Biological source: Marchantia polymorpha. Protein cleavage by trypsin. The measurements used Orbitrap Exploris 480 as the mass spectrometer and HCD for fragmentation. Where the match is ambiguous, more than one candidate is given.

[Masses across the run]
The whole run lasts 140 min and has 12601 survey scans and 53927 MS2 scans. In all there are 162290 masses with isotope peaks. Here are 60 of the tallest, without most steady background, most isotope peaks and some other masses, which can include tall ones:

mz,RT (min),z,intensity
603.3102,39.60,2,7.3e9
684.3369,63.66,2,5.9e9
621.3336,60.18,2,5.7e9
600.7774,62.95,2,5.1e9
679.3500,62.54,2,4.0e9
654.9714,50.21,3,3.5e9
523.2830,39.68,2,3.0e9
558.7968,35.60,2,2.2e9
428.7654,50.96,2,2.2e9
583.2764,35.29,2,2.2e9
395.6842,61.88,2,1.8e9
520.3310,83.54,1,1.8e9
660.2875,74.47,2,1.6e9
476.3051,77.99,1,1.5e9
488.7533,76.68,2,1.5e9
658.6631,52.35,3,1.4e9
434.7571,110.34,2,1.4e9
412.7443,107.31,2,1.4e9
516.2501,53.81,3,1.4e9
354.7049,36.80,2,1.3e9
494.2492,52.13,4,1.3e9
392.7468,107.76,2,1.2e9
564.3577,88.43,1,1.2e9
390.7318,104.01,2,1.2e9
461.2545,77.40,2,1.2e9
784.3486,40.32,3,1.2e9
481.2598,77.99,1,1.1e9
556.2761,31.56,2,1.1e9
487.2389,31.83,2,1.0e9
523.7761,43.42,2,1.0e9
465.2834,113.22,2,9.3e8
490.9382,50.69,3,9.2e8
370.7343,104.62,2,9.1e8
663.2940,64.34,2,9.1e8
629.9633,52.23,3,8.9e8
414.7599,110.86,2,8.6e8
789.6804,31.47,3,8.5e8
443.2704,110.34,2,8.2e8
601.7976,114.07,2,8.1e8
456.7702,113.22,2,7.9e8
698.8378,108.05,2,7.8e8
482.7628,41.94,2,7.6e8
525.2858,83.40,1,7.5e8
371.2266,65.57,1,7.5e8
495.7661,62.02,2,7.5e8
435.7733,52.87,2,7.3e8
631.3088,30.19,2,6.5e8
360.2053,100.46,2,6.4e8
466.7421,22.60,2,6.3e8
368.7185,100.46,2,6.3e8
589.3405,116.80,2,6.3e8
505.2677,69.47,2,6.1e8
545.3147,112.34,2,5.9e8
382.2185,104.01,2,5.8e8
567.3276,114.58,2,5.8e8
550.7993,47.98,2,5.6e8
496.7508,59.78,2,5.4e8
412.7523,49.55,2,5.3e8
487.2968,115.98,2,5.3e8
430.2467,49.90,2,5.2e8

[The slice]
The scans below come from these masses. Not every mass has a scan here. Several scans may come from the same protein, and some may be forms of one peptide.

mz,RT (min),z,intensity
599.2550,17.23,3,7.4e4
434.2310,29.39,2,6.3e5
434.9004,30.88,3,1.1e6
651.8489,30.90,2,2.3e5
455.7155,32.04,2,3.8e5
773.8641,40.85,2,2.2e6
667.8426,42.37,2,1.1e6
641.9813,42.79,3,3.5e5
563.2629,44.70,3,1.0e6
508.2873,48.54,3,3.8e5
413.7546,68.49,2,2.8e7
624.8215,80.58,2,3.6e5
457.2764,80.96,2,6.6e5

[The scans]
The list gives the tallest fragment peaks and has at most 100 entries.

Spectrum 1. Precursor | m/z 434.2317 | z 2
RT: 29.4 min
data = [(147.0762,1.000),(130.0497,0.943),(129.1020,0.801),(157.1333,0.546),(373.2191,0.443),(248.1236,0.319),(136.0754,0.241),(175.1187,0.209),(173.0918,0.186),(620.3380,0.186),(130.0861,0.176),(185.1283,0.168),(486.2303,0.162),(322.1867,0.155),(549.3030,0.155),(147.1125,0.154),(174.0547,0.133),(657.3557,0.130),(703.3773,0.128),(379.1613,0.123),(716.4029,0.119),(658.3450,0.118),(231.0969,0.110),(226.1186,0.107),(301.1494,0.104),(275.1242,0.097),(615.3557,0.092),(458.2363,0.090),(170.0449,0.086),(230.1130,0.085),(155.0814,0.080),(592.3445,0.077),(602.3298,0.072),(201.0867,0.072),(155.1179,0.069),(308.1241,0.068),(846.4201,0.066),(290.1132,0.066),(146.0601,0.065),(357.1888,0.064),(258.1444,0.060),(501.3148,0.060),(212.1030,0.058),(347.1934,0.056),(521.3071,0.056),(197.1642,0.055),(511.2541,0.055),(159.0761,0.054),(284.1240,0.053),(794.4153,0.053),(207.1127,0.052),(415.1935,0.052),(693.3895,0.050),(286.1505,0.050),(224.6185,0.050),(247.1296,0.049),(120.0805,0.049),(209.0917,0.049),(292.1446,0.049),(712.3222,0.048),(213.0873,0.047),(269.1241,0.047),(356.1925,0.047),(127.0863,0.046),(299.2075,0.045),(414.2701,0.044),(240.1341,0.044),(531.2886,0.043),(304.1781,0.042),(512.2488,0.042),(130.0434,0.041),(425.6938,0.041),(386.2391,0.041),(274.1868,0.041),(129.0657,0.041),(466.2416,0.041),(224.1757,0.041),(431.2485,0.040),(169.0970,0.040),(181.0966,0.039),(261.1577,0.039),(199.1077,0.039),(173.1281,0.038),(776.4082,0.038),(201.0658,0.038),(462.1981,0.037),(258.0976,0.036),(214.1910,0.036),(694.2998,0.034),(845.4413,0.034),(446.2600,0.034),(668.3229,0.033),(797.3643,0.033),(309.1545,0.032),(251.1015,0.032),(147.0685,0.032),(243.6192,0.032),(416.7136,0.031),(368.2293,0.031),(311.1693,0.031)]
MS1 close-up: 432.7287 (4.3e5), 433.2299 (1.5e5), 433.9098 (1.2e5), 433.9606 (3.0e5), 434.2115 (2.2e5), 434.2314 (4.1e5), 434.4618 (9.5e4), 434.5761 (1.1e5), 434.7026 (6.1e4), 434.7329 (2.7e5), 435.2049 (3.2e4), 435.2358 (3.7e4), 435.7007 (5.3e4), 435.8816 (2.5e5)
Leading candidate: KLGSYATQ
Chance of being right: 0.98
Other candidates: n/a
Fragment matches: 129.0657 y1-H2O, 130.0497 y1-NH3, 136.0754 imm. Y, 147.0762 y1, 214.1910 a2, 224.1757 b2-H2O, 230.1130 y2-H2O, 231.0969 y2-NH3, 240.1341 int. LGS-H2O, 248.1236 y2, 258.1444 int. LGS, 290.1132 int. GSY-H2O, 299.2075 b3, 301.1494 y3-H2O, 308.1241 int. GSY, 368.2293 b4-H2O, 379.1613 int. GSYA, 386.2391 b4, 521.3071 a5, 531.2886 b5-H2O, 549.3030 b5, 592.3445 a6, 602.3298 b6-H2O, 620.3380 b6, 703.3773 b7-H2O

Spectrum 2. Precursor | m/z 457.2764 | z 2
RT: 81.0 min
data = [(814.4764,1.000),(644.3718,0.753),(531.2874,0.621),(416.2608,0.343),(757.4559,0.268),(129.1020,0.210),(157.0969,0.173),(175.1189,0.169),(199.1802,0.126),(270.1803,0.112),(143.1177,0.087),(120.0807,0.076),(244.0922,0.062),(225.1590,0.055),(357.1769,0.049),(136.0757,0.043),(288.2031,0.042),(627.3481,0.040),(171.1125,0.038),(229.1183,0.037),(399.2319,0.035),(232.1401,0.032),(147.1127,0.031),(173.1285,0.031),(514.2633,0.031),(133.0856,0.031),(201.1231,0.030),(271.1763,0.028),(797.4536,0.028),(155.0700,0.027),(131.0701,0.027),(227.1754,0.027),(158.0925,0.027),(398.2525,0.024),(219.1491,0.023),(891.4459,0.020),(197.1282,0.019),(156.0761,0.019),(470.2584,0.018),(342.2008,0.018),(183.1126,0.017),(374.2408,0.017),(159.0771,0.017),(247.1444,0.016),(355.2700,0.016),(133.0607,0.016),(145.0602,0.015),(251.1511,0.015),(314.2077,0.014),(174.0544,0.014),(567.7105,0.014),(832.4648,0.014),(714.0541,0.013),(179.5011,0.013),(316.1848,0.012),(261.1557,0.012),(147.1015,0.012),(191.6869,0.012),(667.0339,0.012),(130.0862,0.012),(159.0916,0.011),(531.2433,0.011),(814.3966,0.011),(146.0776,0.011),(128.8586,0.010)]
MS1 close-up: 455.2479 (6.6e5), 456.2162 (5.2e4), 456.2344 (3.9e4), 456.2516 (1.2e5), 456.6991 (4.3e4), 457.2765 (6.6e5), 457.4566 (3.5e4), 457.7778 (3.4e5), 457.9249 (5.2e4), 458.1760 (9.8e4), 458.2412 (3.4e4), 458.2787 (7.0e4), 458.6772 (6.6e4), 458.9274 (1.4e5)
Leading candidate: VGLLDQLR
Chance of being right: 0.99
Other candidates: n/a
Fragment matches: 129.1020 a2, 143.1177 int. GL-CO, 157.0969 b2, 158.0925 y1-NH3, 171.1125 int. GL, 175.1189 y1, 199.1802 int. LL-CO, 201.1231 int. LD-CO, 227.1754 int. LL, 229.1183 int. LD, 244.0922 int. DQ, 270.1803 b3, 271.1763 y2-NH3, 288.2031 y2, 342.2008 int. LLD, 357.1769 int. LDQ, 398.2525 y3-H2O, 399.2319 y3-NH3, 416.2608 y3, 470.2584 int. LLDQ, 514.2633 y4-NH3, 531.2874 y4, 627.3481 y5-NH3, 644.3718 y5, 757.4559 y6, 797.4536 y7-NH3, 814.4764 y7

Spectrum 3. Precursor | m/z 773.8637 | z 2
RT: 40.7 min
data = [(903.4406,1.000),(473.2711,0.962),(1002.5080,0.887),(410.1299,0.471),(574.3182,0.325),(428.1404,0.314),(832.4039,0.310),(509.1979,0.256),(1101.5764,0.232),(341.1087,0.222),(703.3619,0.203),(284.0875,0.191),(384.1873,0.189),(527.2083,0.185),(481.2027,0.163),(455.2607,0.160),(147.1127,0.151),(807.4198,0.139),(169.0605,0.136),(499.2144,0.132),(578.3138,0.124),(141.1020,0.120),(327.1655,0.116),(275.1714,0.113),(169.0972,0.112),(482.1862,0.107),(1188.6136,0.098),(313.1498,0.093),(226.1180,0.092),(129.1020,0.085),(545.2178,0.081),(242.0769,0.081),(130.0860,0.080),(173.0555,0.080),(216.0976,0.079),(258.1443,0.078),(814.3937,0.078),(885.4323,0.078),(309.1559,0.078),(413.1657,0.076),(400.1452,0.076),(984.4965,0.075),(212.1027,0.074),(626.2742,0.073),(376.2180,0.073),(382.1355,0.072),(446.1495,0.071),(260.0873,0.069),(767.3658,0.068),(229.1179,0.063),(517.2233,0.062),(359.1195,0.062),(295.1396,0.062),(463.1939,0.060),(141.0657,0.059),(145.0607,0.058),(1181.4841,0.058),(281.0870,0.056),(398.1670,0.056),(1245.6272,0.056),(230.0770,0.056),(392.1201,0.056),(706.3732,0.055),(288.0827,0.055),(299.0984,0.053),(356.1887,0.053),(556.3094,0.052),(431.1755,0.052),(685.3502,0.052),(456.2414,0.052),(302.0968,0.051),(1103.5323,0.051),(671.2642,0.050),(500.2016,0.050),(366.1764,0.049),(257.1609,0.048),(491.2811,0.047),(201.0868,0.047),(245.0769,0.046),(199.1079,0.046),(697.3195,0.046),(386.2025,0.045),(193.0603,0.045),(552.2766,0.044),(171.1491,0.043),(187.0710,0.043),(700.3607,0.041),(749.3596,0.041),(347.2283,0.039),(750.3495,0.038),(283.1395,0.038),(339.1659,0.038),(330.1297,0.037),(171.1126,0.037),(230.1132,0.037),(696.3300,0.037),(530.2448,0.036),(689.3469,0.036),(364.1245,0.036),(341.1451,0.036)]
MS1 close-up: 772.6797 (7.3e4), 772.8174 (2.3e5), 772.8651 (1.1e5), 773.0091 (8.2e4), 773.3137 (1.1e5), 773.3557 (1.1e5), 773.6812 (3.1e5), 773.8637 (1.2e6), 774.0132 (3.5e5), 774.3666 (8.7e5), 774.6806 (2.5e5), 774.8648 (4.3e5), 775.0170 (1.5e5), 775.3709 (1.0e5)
Leading candidate: EGDGSVVAEETPTQK
Chance of being right: 0.99
Other candidates: n/a
Fragment matches: 129.1020 y1-H2O, 130.0860 y1-NH3, 145.0607 int. GS, 147.1127 y1, 169.0605 b2-H2O, 171.1126 int. VA, 173.0555 int. GD, 187.0710 b2, 199.1079 int. TP, 201.0868 int. AE, 212.1027 int. TQ-H2O, 230.0770 int. GDG, 230.1132 int. TQ, 242.0769 int. DGS-H2O, 257.1609 y2-H2O, 258.1443 y2-NH3, 260.0873 int. DGS, 275.1714 y2, 284.0875 b3-H2O, 302.0968 b3, 309.1559 int. PTQ-H2O, 327.1655 int. PTQ, 330.1297 int. AEE, 341.1087 b4-H2O, 359.1195 b4, 376.2180 y3, 428.1404 b5-H2O, 431.1755 int. AEET, 446.1495 b5, 455.2607 y4-H2O, 456.2414 y4-NH3, 473.2711 y4, 517.2233 a6, 527.2083 b6-H2O, 545.2178 b6, 556.3094 y5-H2O, 574.3182 y5, 626.2742 b7-H2O, 685.3502 y6-H2O, 697.3195 b8-H2O, 703.3619 y6, 814.3937 y7-H2O, 832.4039 y7, 885.4323 y8-H2O, 903.4406 y8, 984.4965 y9-H2O, 1002.5080 y9, 1101.5764 y10, 1188.6136 y11, 1245.6272 y12

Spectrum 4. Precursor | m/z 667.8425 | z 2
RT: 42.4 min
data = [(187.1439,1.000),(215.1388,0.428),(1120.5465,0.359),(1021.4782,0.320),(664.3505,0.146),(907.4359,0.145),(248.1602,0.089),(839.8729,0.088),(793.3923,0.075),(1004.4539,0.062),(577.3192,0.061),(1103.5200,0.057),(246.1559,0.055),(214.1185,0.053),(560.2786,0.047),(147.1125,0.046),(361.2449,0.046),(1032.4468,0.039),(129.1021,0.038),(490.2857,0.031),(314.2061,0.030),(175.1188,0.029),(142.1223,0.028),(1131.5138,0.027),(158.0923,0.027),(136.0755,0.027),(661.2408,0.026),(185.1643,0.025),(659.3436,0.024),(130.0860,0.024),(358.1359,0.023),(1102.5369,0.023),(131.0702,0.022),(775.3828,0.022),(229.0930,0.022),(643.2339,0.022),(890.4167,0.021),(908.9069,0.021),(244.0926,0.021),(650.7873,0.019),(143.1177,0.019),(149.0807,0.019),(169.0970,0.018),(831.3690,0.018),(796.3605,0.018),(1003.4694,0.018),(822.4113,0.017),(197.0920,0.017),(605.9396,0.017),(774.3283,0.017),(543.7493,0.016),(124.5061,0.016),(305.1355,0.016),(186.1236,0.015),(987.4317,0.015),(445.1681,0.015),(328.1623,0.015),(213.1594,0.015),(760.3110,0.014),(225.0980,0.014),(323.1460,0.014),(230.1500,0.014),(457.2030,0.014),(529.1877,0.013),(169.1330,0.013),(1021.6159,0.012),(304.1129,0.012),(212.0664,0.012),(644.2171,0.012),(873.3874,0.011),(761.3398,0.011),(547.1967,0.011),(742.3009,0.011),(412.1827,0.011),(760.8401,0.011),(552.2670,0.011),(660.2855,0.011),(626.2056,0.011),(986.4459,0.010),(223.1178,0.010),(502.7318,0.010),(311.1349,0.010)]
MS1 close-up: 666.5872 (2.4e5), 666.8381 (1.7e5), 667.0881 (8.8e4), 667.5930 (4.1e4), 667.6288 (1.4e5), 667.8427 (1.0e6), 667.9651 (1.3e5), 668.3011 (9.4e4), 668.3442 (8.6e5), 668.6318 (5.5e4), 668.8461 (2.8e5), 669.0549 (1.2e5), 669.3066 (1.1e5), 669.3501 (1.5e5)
Leading candidate: TIVNNESSEITK
Chance of being right: 0.99
Other candidates: n/a
Fragment matches: 129.1021 y1-H2O, 130.0860 y1-NH3, 147.1125 y1, 185.1643 int. IV-CO, 186.1236 int. VN-CO, 187.1439 a2, 213.1594 int. IV, 214.1185 int. VN, 215.1388 b2, 229.0930 int. NN, 230.1500 y2-H2O, 244.0926 int. NE, 248.1602 y2, 304.1129 int. ESS, 314.2061 b3, 328.1623 int. VNN, 358.1359 int. NNE, 361.2449 y3, 445.1681 int. NNES, 457.2030 int. VNNE, 490.2857 y4, 502.7318 y9-NH3++, 552.2670 y10-NH3++, 577.3192 y5, 664.3505 y6, 775.3828 y7-H2O, 793.3923 y7, 890.4167 y8-NH3, 907.4359 y8, 1003.4694 y9-H2O, 1004.4539 y9-NH3, 1021.4782 y9, 1102.5369 y10-H2O, 1103.5200 y10-NH3, 1120.5465 y10

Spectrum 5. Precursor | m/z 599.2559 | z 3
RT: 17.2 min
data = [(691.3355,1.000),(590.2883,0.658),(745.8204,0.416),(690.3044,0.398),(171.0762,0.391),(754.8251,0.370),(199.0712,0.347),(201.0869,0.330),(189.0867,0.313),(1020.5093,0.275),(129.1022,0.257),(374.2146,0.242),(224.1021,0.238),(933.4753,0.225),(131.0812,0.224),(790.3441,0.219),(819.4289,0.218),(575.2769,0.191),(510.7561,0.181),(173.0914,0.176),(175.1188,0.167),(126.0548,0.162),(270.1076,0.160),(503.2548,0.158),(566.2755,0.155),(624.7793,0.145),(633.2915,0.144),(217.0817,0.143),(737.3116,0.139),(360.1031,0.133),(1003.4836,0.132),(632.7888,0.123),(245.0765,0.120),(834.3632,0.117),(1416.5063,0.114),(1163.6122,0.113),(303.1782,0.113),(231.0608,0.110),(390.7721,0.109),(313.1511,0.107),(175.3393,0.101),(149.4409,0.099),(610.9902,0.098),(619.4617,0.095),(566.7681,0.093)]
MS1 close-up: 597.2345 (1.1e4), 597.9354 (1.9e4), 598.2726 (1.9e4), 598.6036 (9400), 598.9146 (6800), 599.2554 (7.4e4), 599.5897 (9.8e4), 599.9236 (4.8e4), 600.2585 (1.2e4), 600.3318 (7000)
Leading candidate: ESAEDDESNKTSEAQR
Chance of being right: 0.99
Other candidates: n/a
Fragment matches: 173.0914 int. AE-CO, 175.1188 y1, 189.0867 a2, 199.0712 b2-H2O, 201.0869 int. AE, 217.0817 b2, 231.0608 int. DD, 245.0765 int. ED, 270.1076 b3-H2O, 303.1782 y2, 360.1031 int. EDD, 374.2146 y3, 503.2548 y4, 510.7561 y9++, 566.2755 y10-H2O++, 566.7681 y10-NH3++, 575.2769 y10++, 590.2883 y5, 632.7888 y11++, 633.2915 y11++ isotope, 690.3044 y12++, 691.3355 y6, 745.8204 y13-H2O++, 754.8251 y13++, 790.3441 y14++, 819.4289 y7, 933.4753 y8, 1003.4836 y9-NH3, 1020.5093 y9

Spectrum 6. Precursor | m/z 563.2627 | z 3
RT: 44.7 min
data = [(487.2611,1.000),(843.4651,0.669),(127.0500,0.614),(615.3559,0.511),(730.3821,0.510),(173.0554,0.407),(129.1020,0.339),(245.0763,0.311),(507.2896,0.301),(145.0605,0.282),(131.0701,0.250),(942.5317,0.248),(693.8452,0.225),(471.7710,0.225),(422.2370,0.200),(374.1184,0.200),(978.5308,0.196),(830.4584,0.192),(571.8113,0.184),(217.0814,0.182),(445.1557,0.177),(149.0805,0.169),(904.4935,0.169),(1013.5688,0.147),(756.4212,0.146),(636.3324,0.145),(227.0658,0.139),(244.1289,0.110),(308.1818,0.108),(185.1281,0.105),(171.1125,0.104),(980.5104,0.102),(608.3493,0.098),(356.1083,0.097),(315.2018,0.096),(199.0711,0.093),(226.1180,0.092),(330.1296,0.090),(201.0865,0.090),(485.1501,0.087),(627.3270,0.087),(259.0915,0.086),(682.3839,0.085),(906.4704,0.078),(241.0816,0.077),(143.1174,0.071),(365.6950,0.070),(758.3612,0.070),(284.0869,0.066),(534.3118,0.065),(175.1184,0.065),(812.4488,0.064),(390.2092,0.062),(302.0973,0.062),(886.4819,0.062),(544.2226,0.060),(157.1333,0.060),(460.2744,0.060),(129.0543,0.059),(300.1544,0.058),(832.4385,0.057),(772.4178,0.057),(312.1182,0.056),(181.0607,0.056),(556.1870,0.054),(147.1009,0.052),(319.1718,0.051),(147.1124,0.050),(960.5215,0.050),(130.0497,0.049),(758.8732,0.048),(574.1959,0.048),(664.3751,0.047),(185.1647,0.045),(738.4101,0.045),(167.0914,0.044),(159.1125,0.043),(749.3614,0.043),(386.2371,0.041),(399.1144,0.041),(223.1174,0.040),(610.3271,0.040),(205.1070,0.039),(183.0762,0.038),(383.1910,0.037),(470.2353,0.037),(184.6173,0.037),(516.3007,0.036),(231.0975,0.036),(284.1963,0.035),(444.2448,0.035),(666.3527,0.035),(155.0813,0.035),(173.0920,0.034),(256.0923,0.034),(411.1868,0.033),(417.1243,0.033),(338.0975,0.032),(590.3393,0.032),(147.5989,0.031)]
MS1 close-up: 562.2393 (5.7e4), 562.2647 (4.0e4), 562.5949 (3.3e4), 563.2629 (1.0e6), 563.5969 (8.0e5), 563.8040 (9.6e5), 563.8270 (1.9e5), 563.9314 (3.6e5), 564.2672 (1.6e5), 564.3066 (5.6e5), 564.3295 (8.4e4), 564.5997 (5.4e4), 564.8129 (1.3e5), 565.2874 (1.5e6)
Leading candidate: GDEDEEAVLDKPASGR
Chance of being right: 0.99
Other candidates: n/a
Fragment matches: 143.1174 int. AV-CO, 145.0605 a2, 171.1125 int. AV, 173.0554 b2, 173.0920 int. EA-CO, 175.1184 y1, 183.0762 int. EA-H2O, 201.0865 int. EA, 217.0814 int. DE-CO, 227.0658 int. DE-H2O, 231.0975 int. EE-CO, 241.0816 int. EE-H2O, 244.1289 int. DK, 245.0763 int. DE, 259.0915 int. EE, 284.0869 b3-H2O, 284.1963 int. AVL, 300.1544 int. EAV, 302.0973 b3, 308.1818 y6++, 312.1182 int. EEA-H2O, 319.1718 y3, 330.1296 int. EEA, 356.1083 int. EDE-H2O, 365.6950 y7++, 374.1184 int. EDE, 390.2092 y4, 399.1144 b4-H2O, 417.1243 b4, 422.2370 y8++, 445.1557 int. DEEA, 470.2353 y5-NH3, 471.7710 y9++, 487.2611 y5, 507.2896 y10++, 571.8113 y11++, 615.3559 y6, 627.3270 y12-H2O++, 636.3324 y12++, 693.8452 y13++, 730.3821 y7, 749.3614 y14-H2O++, 758.3612 y14++, 843.4651 y8, 942.5317 y9, 1013.5688 y10

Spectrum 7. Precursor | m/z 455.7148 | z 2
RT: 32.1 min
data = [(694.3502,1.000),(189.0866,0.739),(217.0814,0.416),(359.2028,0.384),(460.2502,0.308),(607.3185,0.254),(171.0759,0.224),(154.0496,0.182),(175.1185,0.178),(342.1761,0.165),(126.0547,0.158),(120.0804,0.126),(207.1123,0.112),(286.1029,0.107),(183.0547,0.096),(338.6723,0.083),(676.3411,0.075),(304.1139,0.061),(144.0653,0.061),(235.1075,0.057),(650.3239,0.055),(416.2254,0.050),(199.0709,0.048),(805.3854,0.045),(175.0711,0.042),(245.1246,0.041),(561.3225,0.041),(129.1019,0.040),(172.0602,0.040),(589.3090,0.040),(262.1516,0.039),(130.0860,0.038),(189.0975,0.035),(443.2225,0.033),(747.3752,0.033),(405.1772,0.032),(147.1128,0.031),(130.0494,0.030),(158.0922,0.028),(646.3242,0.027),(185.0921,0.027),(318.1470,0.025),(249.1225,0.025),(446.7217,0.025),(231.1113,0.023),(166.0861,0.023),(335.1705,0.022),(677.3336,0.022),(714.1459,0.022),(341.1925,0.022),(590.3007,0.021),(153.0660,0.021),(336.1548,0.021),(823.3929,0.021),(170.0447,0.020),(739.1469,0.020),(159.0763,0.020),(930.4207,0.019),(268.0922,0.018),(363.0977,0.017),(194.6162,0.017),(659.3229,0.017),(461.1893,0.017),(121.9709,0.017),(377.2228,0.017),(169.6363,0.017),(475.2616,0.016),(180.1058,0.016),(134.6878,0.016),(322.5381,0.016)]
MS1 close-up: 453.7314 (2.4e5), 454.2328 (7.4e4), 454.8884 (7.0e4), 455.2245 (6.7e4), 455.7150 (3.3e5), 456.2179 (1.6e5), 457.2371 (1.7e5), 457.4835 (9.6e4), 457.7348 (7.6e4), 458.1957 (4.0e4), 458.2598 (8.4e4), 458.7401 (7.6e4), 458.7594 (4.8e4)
Leading candidate: SESFTPSR
Chance of being right: 0.99
Other candidates: n/a
Fragment matches: 120.0804 imm. F, 158.0922 y1-NH3, 175.1185 y1, 185.0921 int. PS, 189.0866 a2, 199.0709 b2-H2O, 207.1123 int. SF-CO, 217.0814 b2, 231.1113 int. FT-H2O, 235.1075 int. SF, 245.1246 y2-NH3, 249.1225 int. FT, 262.1516 y2, 286.1029 b3-H2O, 304.1139 b3, 318.1470 int. SFT-H2O, 336.1548 int. SFT, 338.6723 y6-H2O++, 341.1925 y3-H2O, 342.1761 y3-NH3, 359.2028 y3, 443.2225 y4-NH3, 460.2502 y4, 589.3090 y5-H2O, 607.3185 y5, 676.3411 y6-H2O, 694.3502 y6, 805.3854 y7-H2O, 823.3929 y7

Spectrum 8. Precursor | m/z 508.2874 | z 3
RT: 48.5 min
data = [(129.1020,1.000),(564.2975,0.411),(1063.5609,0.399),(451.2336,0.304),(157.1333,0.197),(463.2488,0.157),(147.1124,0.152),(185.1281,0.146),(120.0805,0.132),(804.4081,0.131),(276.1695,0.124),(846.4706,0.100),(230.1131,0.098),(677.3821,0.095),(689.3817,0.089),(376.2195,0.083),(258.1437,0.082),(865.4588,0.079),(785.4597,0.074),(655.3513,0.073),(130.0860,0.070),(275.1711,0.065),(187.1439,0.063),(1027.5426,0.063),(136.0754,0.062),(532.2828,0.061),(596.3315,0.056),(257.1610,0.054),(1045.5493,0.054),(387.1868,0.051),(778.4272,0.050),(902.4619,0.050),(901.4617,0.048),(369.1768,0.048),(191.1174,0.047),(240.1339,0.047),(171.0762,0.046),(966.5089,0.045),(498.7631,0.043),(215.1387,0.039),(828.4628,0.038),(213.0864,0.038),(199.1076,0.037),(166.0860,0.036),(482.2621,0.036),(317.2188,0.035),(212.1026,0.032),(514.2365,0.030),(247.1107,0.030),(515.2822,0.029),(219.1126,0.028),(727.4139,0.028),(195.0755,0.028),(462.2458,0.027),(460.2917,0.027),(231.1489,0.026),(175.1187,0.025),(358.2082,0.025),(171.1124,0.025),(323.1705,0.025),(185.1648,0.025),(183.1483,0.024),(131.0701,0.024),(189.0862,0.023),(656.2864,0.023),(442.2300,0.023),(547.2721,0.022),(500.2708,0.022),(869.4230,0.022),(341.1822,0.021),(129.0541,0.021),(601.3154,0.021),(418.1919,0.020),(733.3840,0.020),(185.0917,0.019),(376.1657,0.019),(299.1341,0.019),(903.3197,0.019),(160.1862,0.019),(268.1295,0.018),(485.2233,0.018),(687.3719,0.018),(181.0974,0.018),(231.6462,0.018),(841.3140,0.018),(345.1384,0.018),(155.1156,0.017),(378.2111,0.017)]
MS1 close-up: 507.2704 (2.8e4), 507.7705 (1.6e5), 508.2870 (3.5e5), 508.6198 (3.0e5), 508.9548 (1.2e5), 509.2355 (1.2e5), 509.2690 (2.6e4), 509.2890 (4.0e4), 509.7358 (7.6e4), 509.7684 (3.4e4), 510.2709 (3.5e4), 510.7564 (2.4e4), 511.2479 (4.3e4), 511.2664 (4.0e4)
Leading candidate: IAFKPTSTITSTQK
Chance of being right: 0.99
Other candidates: n/a
Fragment matches: 120.0805 imm. F, 129.1020 y1-H2O, 130.0860 y1-NH3, 147.1124 y1, 157.1333 a2, 171.0762 int. TS-H2O, 171.1124 int. PT-CO, 181.0974 int. PT-H2O, 185.1281 b2, 187.1439 int. TI-CO, 189.0862 int. TS, 191.1174 int. AF-CO, 199.1076 int. PT, 212.1026 int. TQ-H2O, 215.1387 int. TI, 219.1126 int. AF, 230.1131 int. TQ, 257.1610 y2-H2O, 258.1437 y2-NH3, 275.1711 y2, 276.1695 int. FK, 358.2082 y3-H2O, 376.2195 y3, 387.1868 int. PTST, 418.1919 int. TSTQ, 460.2917 b4, 463.2488 y4, 500.2708 int. PTSTI, 532.2828 y10++, 547.2721 y5-NH3, 564.2975 y5, 596.3315 y11++, 601.3154 int. PTSTIT, 677.3821 y6, 727.4139 b7-H2O, 778.4272 y7, 828.4628 b8-H2O, 846.4706 b8, 865.4588 y8, 966.5089 y9, 1045.5493 y10-H2O, 1063.5609 y10

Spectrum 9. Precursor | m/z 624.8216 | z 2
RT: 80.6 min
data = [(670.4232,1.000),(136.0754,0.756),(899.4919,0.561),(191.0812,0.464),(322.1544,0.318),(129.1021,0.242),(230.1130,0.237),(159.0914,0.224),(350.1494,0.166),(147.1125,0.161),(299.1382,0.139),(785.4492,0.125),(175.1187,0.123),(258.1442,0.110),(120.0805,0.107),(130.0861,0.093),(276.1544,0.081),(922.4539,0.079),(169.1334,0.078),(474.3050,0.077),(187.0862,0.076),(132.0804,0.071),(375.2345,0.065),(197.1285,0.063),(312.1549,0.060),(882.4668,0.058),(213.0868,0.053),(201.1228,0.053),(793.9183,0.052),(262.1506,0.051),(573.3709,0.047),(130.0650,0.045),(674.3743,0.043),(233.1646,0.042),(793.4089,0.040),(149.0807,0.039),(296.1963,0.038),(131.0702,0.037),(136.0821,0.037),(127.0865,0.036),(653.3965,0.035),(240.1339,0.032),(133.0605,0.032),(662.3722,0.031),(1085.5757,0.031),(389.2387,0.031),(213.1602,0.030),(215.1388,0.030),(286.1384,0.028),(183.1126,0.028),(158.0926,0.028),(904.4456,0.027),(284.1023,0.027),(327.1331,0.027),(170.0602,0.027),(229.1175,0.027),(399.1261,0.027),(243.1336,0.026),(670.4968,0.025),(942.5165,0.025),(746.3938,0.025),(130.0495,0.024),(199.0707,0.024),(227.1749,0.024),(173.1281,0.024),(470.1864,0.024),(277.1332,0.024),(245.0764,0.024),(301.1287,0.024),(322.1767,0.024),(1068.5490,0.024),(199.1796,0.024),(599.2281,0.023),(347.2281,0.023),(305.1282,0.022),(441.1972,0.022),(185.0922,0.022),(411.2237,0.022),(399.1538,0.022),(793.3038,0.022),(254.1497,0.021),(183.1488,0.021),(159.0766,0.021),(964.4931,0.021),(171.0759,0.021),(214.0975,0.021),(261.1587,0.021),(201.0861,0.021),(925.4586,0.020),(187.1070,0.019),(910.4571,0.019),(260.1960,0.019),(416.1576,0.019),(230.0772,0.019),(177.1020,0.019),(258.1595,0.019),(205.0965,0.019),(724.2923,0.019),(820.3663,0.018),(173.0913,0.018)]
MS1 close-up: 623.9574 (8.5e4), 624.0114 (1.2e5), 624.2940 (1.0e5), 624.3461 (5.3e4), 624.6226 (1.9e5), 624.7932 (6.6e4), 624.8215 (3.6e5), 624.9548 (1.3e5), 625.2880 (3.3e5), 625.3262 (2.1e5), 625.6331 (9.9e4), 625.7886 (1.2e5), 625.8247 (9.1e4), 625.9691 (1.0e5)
Leading candidate: YWNDPVVLSR
Chance of being right: 0.99
Other candidates: n/a
Fragment matches: 136.0754 imm. Y, 158.0926 y1-NH3, 159.0914 imm. W, 169.1334 int. PV-CO, 173.1281 int. LS-CO, 175.1187 y1, 183.1126 int. LS-H2O, 185.0922 int. DP-CO, 197.1285 int. PV, 201.1228 int. LS, 213.0868 int. DP, 213.1602 int. VL, 230.0772 int. ND, 262.1506 y2, 296.1963 int. PVV, 301.1287 int. WN, 312.1549 int. DPV, 322.1544 a2, 350.1494 b2, 375.2345 y3, 411.2237 int. DPVV, 416.1576 int. WND, 474.3050 y4, 573.3709 y5, 653.3965 y6-NH3, 670.4232 y6, 785.4492 y7, 882.4668 y8-NH3, 899.4919 y8, 1068.5490 y9-NH3, 1085.5757 y9

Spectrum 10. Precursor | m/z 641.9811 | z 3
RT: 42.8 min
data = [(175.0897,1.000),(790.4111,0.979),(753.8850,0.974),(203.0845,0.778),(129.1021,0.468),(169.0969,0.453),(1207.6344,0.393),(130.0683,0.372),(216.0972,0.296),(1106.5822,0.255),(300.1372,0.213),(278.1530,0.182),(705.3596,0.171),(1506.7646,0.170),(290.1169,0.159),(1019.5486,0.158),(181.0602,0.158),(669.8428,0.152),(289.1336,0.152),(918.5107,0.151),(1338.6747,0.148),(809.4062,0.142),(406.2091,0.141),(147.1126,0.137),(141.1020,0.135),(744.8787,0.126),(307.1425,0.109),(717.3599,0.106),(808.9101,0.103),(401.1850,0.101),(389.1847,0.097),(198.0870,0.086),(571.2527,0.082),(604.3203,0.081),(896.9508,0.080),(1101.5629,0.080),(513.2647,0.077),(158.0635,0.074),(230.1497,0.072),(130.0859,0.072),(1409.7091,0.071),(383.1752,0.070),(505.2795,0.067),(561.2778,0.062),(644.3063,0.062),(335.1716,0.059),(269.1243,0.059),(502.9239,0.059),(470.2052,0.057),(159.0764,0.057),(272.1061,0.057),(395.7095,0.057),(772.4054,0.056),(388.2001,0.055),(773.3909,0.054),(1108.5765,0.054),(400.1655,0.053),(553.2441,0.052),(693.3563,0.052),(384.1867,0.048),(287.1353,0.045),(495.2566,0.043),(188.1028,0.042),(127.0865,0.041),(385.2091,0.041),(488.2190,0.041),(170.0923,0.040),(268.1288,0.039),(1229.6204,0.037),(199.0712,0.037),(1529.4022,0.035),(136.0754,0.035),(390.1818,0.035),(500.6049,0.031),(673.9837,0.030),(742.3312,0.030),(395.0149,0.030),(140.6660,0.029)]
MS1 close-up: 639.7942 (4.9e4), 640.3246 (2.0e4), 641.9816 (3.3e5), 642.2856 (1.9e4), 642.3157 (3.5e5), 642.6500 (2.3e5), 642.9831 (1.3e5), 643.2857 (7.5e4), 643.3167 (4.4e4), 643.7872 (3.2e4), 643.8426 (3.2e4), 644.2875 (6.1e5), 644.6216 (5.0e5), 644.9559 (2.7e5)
Leading candidate: MASQPAMTSTKPSTVQMK
Chance of being right: 0.99
Other candidates: n/a
Fragment matches: 129.1021 y1-H2O, 130.0859 y1-NH3, 141.1020 int. PA-CO, 147.1126 y1, 159.0764 int. AS, 169.0969 int. PA, 175.0897 a2, 188.1028 int. SQ-CO, 198.0870 int. SQ-H2O, 203.0845 b2, 216.0972 int. SQ, 230.1497 int. TK, 269.1243 int. ASQ-H2O, 272.1061 b3-H2O, 278.1530 y2, 287.1353 int. ASQ, 290.1169 b3, 300.1372 int. PAM, 384.1867 int. ASQP, 385.2091 int. PSTV, 388.2001 y3-H2O, 389.1847 y3-NH3, 395.7095 y7++, 400.1655 b4-H2O, 401.1850 int. PAMT, 406.2091 y3, 488.2190 int. PAMTS, 505.2795 y4, 513.2647 int. PSTVQ, 604.3203 y11++, 644.3063 int. PSTVQM, 669.8428 y12++, 693.3563 y6, 705.3596 y13++, 744.8787 y14-H2O++, 753.8850 y14++, 772.4054 y7-H2O, 773.3909 y7-NH3, 790.4111 y7, 808.9101 y15-H2O++, 809.4062 y15-NH3++, 896.9508 y17++, 918.5107 y8, 1019.5486 y9, 1106.5822 y10, 1207.6344 y11, 1338.6747 y12, 1409.7091 y13, 1506.7646 y14

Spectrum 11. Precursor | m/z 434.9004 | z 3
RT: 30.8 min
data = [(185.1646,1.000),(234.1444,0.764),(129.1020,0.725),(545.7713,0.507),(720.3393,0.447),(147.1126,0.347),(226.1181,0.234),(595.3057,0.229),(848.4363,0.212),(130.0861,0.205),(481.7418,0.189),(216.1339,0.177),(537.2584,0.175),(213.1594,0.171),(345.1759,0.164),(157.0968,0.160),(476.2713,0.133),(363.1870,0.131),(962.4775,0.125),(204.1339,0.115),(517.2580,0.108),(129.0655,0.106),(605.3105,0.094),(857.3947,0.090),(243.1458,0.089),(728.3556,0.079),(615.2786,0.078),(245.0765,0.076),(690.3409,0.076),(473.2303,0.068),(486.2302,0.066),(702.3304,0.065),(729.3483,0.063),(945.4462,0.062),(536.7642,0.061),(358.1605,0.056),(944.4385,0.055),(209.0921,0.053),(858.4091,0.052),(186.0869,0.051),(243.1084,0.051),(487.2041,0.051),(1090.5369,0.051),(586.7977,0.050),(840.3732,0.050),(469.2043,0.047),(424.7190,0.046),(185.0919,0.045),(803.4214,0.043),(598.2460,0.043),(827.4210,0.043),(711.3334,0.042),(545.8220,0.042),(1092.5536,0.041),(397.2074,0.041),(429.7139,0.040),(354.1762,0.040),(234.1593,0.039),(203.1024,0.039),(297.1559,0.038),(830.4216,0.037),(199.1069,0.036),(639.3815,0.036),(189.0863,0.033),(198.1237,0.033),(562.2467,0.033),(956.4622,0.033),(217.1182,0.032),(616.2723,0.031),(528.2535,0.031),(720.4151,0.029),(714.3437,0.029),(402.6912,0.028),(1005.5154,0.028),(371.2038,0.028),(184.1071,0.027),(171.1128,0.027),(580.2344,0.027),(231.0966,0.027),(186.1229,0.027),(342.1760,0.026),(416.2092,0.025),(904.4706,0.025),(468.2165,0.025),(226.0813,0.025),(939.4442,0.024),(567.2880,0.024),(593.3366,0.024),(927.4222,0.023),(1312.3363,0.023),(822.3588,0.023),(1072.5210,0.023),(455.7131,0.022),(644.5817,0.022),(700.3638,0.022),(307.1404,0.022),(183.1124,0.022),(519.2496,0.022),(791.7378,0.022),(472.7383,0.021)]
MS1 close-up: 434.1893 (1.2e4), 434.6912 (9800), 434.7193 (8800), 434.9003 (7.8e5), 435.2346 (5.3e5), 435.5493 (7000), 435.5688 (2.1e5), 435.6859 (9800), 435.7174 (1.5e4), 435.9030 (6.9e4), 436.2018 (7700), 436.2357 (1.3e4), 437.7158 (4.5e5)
Leading candidate: IVGANKDELESK
Chance of being right: 0.99
Other candidates: n/a
Fragment matches: 129.0655 int. GA, 129.1020 y1-H2O, 130.0861 y1-NH3, 147.1126 y1, 157.0968 int. VG, 185.1646 a2, 186.0869 int. AN, 213.1594 b2, 216.1339 y2-H2O, 217.1182 y2-NH3, 234.1444 y2, 243.1084 int. GAN, 243.1458 int. NK, 245.0765 int. DE, 342.1760 int. VGAN, 345.1759 y3-H2O, 358.1605 int. DEL, 363.1870 y3, 371.2038 int. GANK, 397.2074 y11+++, 416.2092 y7-NH3++, 424.7190 y7++, 472.7383 y8-H2O++, 473.2303 y8-NH3++, 476.2713 y4, 481.7418 y8++, 487.2041 int. DELE, 517.2580 y9++, 536.7642 y10-H2O++, 537.2584 y10-NH3++, 545.7713 y10++, 586.7977 y11-NH3++, 595.3057 y11++, 605.3105 y5, 702.3304 y6-H2O, 720.3393 y6, 827.4210 b8, 830.4216 y7-H2O, 848.4363 y7, 945.4462 y8-NH3, 962.4775 y8, 1072.5210 y10-H2O, 1090.5369 y10

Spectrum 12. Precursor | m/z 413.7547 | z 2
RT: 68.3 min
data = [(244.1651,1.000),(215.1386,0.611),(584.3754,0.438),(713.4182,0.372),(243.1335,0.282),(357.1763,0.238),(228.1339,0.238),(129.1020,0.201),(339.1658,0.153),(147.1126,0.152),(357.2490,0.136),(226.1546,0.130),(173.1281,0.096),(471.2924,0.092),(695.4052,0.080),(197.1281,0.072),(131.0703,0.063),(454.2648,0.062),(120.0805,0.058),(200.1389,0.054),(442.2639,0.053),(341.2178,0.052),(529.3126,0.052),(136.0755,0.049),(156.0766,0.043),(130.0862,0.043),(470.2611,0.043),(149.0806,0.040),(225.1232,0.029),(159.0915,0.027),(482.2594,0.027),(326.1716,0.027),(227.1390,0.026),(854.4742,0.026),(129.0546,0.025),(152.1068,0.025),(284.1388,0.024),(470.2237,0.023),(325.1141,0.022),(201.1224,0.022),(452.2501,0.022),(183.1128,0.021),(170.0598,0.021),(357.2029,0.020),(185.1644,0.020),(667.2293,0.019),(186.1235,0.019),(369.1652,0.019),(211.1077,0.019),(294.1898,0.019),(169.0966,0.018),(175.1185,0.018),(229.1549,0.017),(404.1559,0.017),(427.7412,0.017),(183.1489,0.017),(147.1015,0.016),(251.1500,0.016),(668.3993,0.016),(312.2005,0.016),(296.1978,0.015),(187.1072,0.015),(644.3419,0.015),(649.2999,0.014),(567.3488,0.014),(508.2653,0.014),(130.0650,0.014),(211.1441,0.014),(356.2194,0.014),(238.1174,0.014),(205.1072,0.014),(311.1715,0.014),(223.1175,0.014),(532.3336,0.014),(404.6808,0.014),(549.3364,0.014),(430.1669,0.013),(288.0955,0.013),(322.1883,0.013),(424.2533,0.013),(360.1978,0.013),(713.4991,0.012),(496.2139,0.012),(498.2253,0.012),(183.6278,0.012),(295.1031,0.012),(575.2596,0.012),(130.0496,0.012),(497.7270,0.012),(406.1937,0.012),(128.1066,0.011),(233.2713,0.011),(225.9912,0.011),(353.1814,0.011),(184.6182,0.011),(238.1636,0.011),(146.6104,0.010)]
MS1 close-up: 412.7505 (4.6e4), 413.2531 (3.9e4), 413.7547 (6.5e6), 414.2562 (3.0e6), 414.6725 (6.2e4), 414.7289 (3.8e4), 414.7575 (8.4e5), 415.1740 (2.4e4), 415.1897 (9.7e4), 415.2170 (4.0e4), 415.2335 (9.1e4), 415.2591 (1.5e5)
Leading candidate: unidentified

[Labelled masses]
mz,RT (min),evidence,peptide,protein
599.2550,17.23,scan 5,ESAEDDESNKTSEAQR,DEAD-box RNA helicase (A0A176W0W1)
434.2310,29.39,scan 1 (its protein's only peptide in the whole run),KLGSYATQ,"Sodium/metabolite cotransporter BASS4, chloroplastic (A0AAF6BUL8) (rests on one peptide)"
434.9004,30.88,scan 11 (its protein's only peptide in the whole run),IVGANKDELESK,Thioredoxin domain-containing protein (A0A176VJ31) (rests on one peptide)
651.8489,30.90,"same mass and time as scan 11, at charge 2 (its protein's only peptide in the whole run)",IVGANKDELESK,Thioredoxin domain-containing protein (A0A176VJ31) (rests on one peptide)
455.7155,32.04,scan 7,SESFTPSR,non-specific serine/threonine protein kinase (A0AAF6ASL2)
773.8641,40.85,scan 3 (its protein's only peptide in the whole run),EGDGSVVAEETPTQK,Ribosome production factor 2 homolog (A0A176VTB4) (rests on one peptide)
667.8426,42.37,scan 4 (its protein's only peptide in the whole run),TIVNNESSEITK,GST C-terminal domain-containing protein (A0A176VTV8) (rests on one peptide)
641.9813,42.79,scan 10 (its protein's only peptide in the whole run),MASQPAMTSTKPSTVQMK,Uncharacterized protein (A0A176WT31) (rests on one peptide)
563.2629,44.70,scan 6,GDEDEEAVLDKPASGR,DEAD-box RNA helicase (A0A176W0W1)
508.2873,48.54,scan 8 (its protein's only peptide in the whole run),IAFKPTSTITSTQK,Chorismate synthase (A0A176WSY8) (rests on one peptide)
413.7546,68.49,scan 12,unknown,-
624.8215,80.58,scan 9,YWNDPVVLSR,Uncharacterized protein (A0A176VXI4)
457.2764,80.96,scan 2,VGLLDQLR,DEAD-box RNA helicase (A0A176W0W1)

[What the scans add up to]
- Scans 2, 5 and 6: 3 peptides of DEAD-box RNA helicase (AXG93_3310s1060, A0A176W0W1). These scans cover residues 427-442, 517-524 and 536-551 of its 995 residues.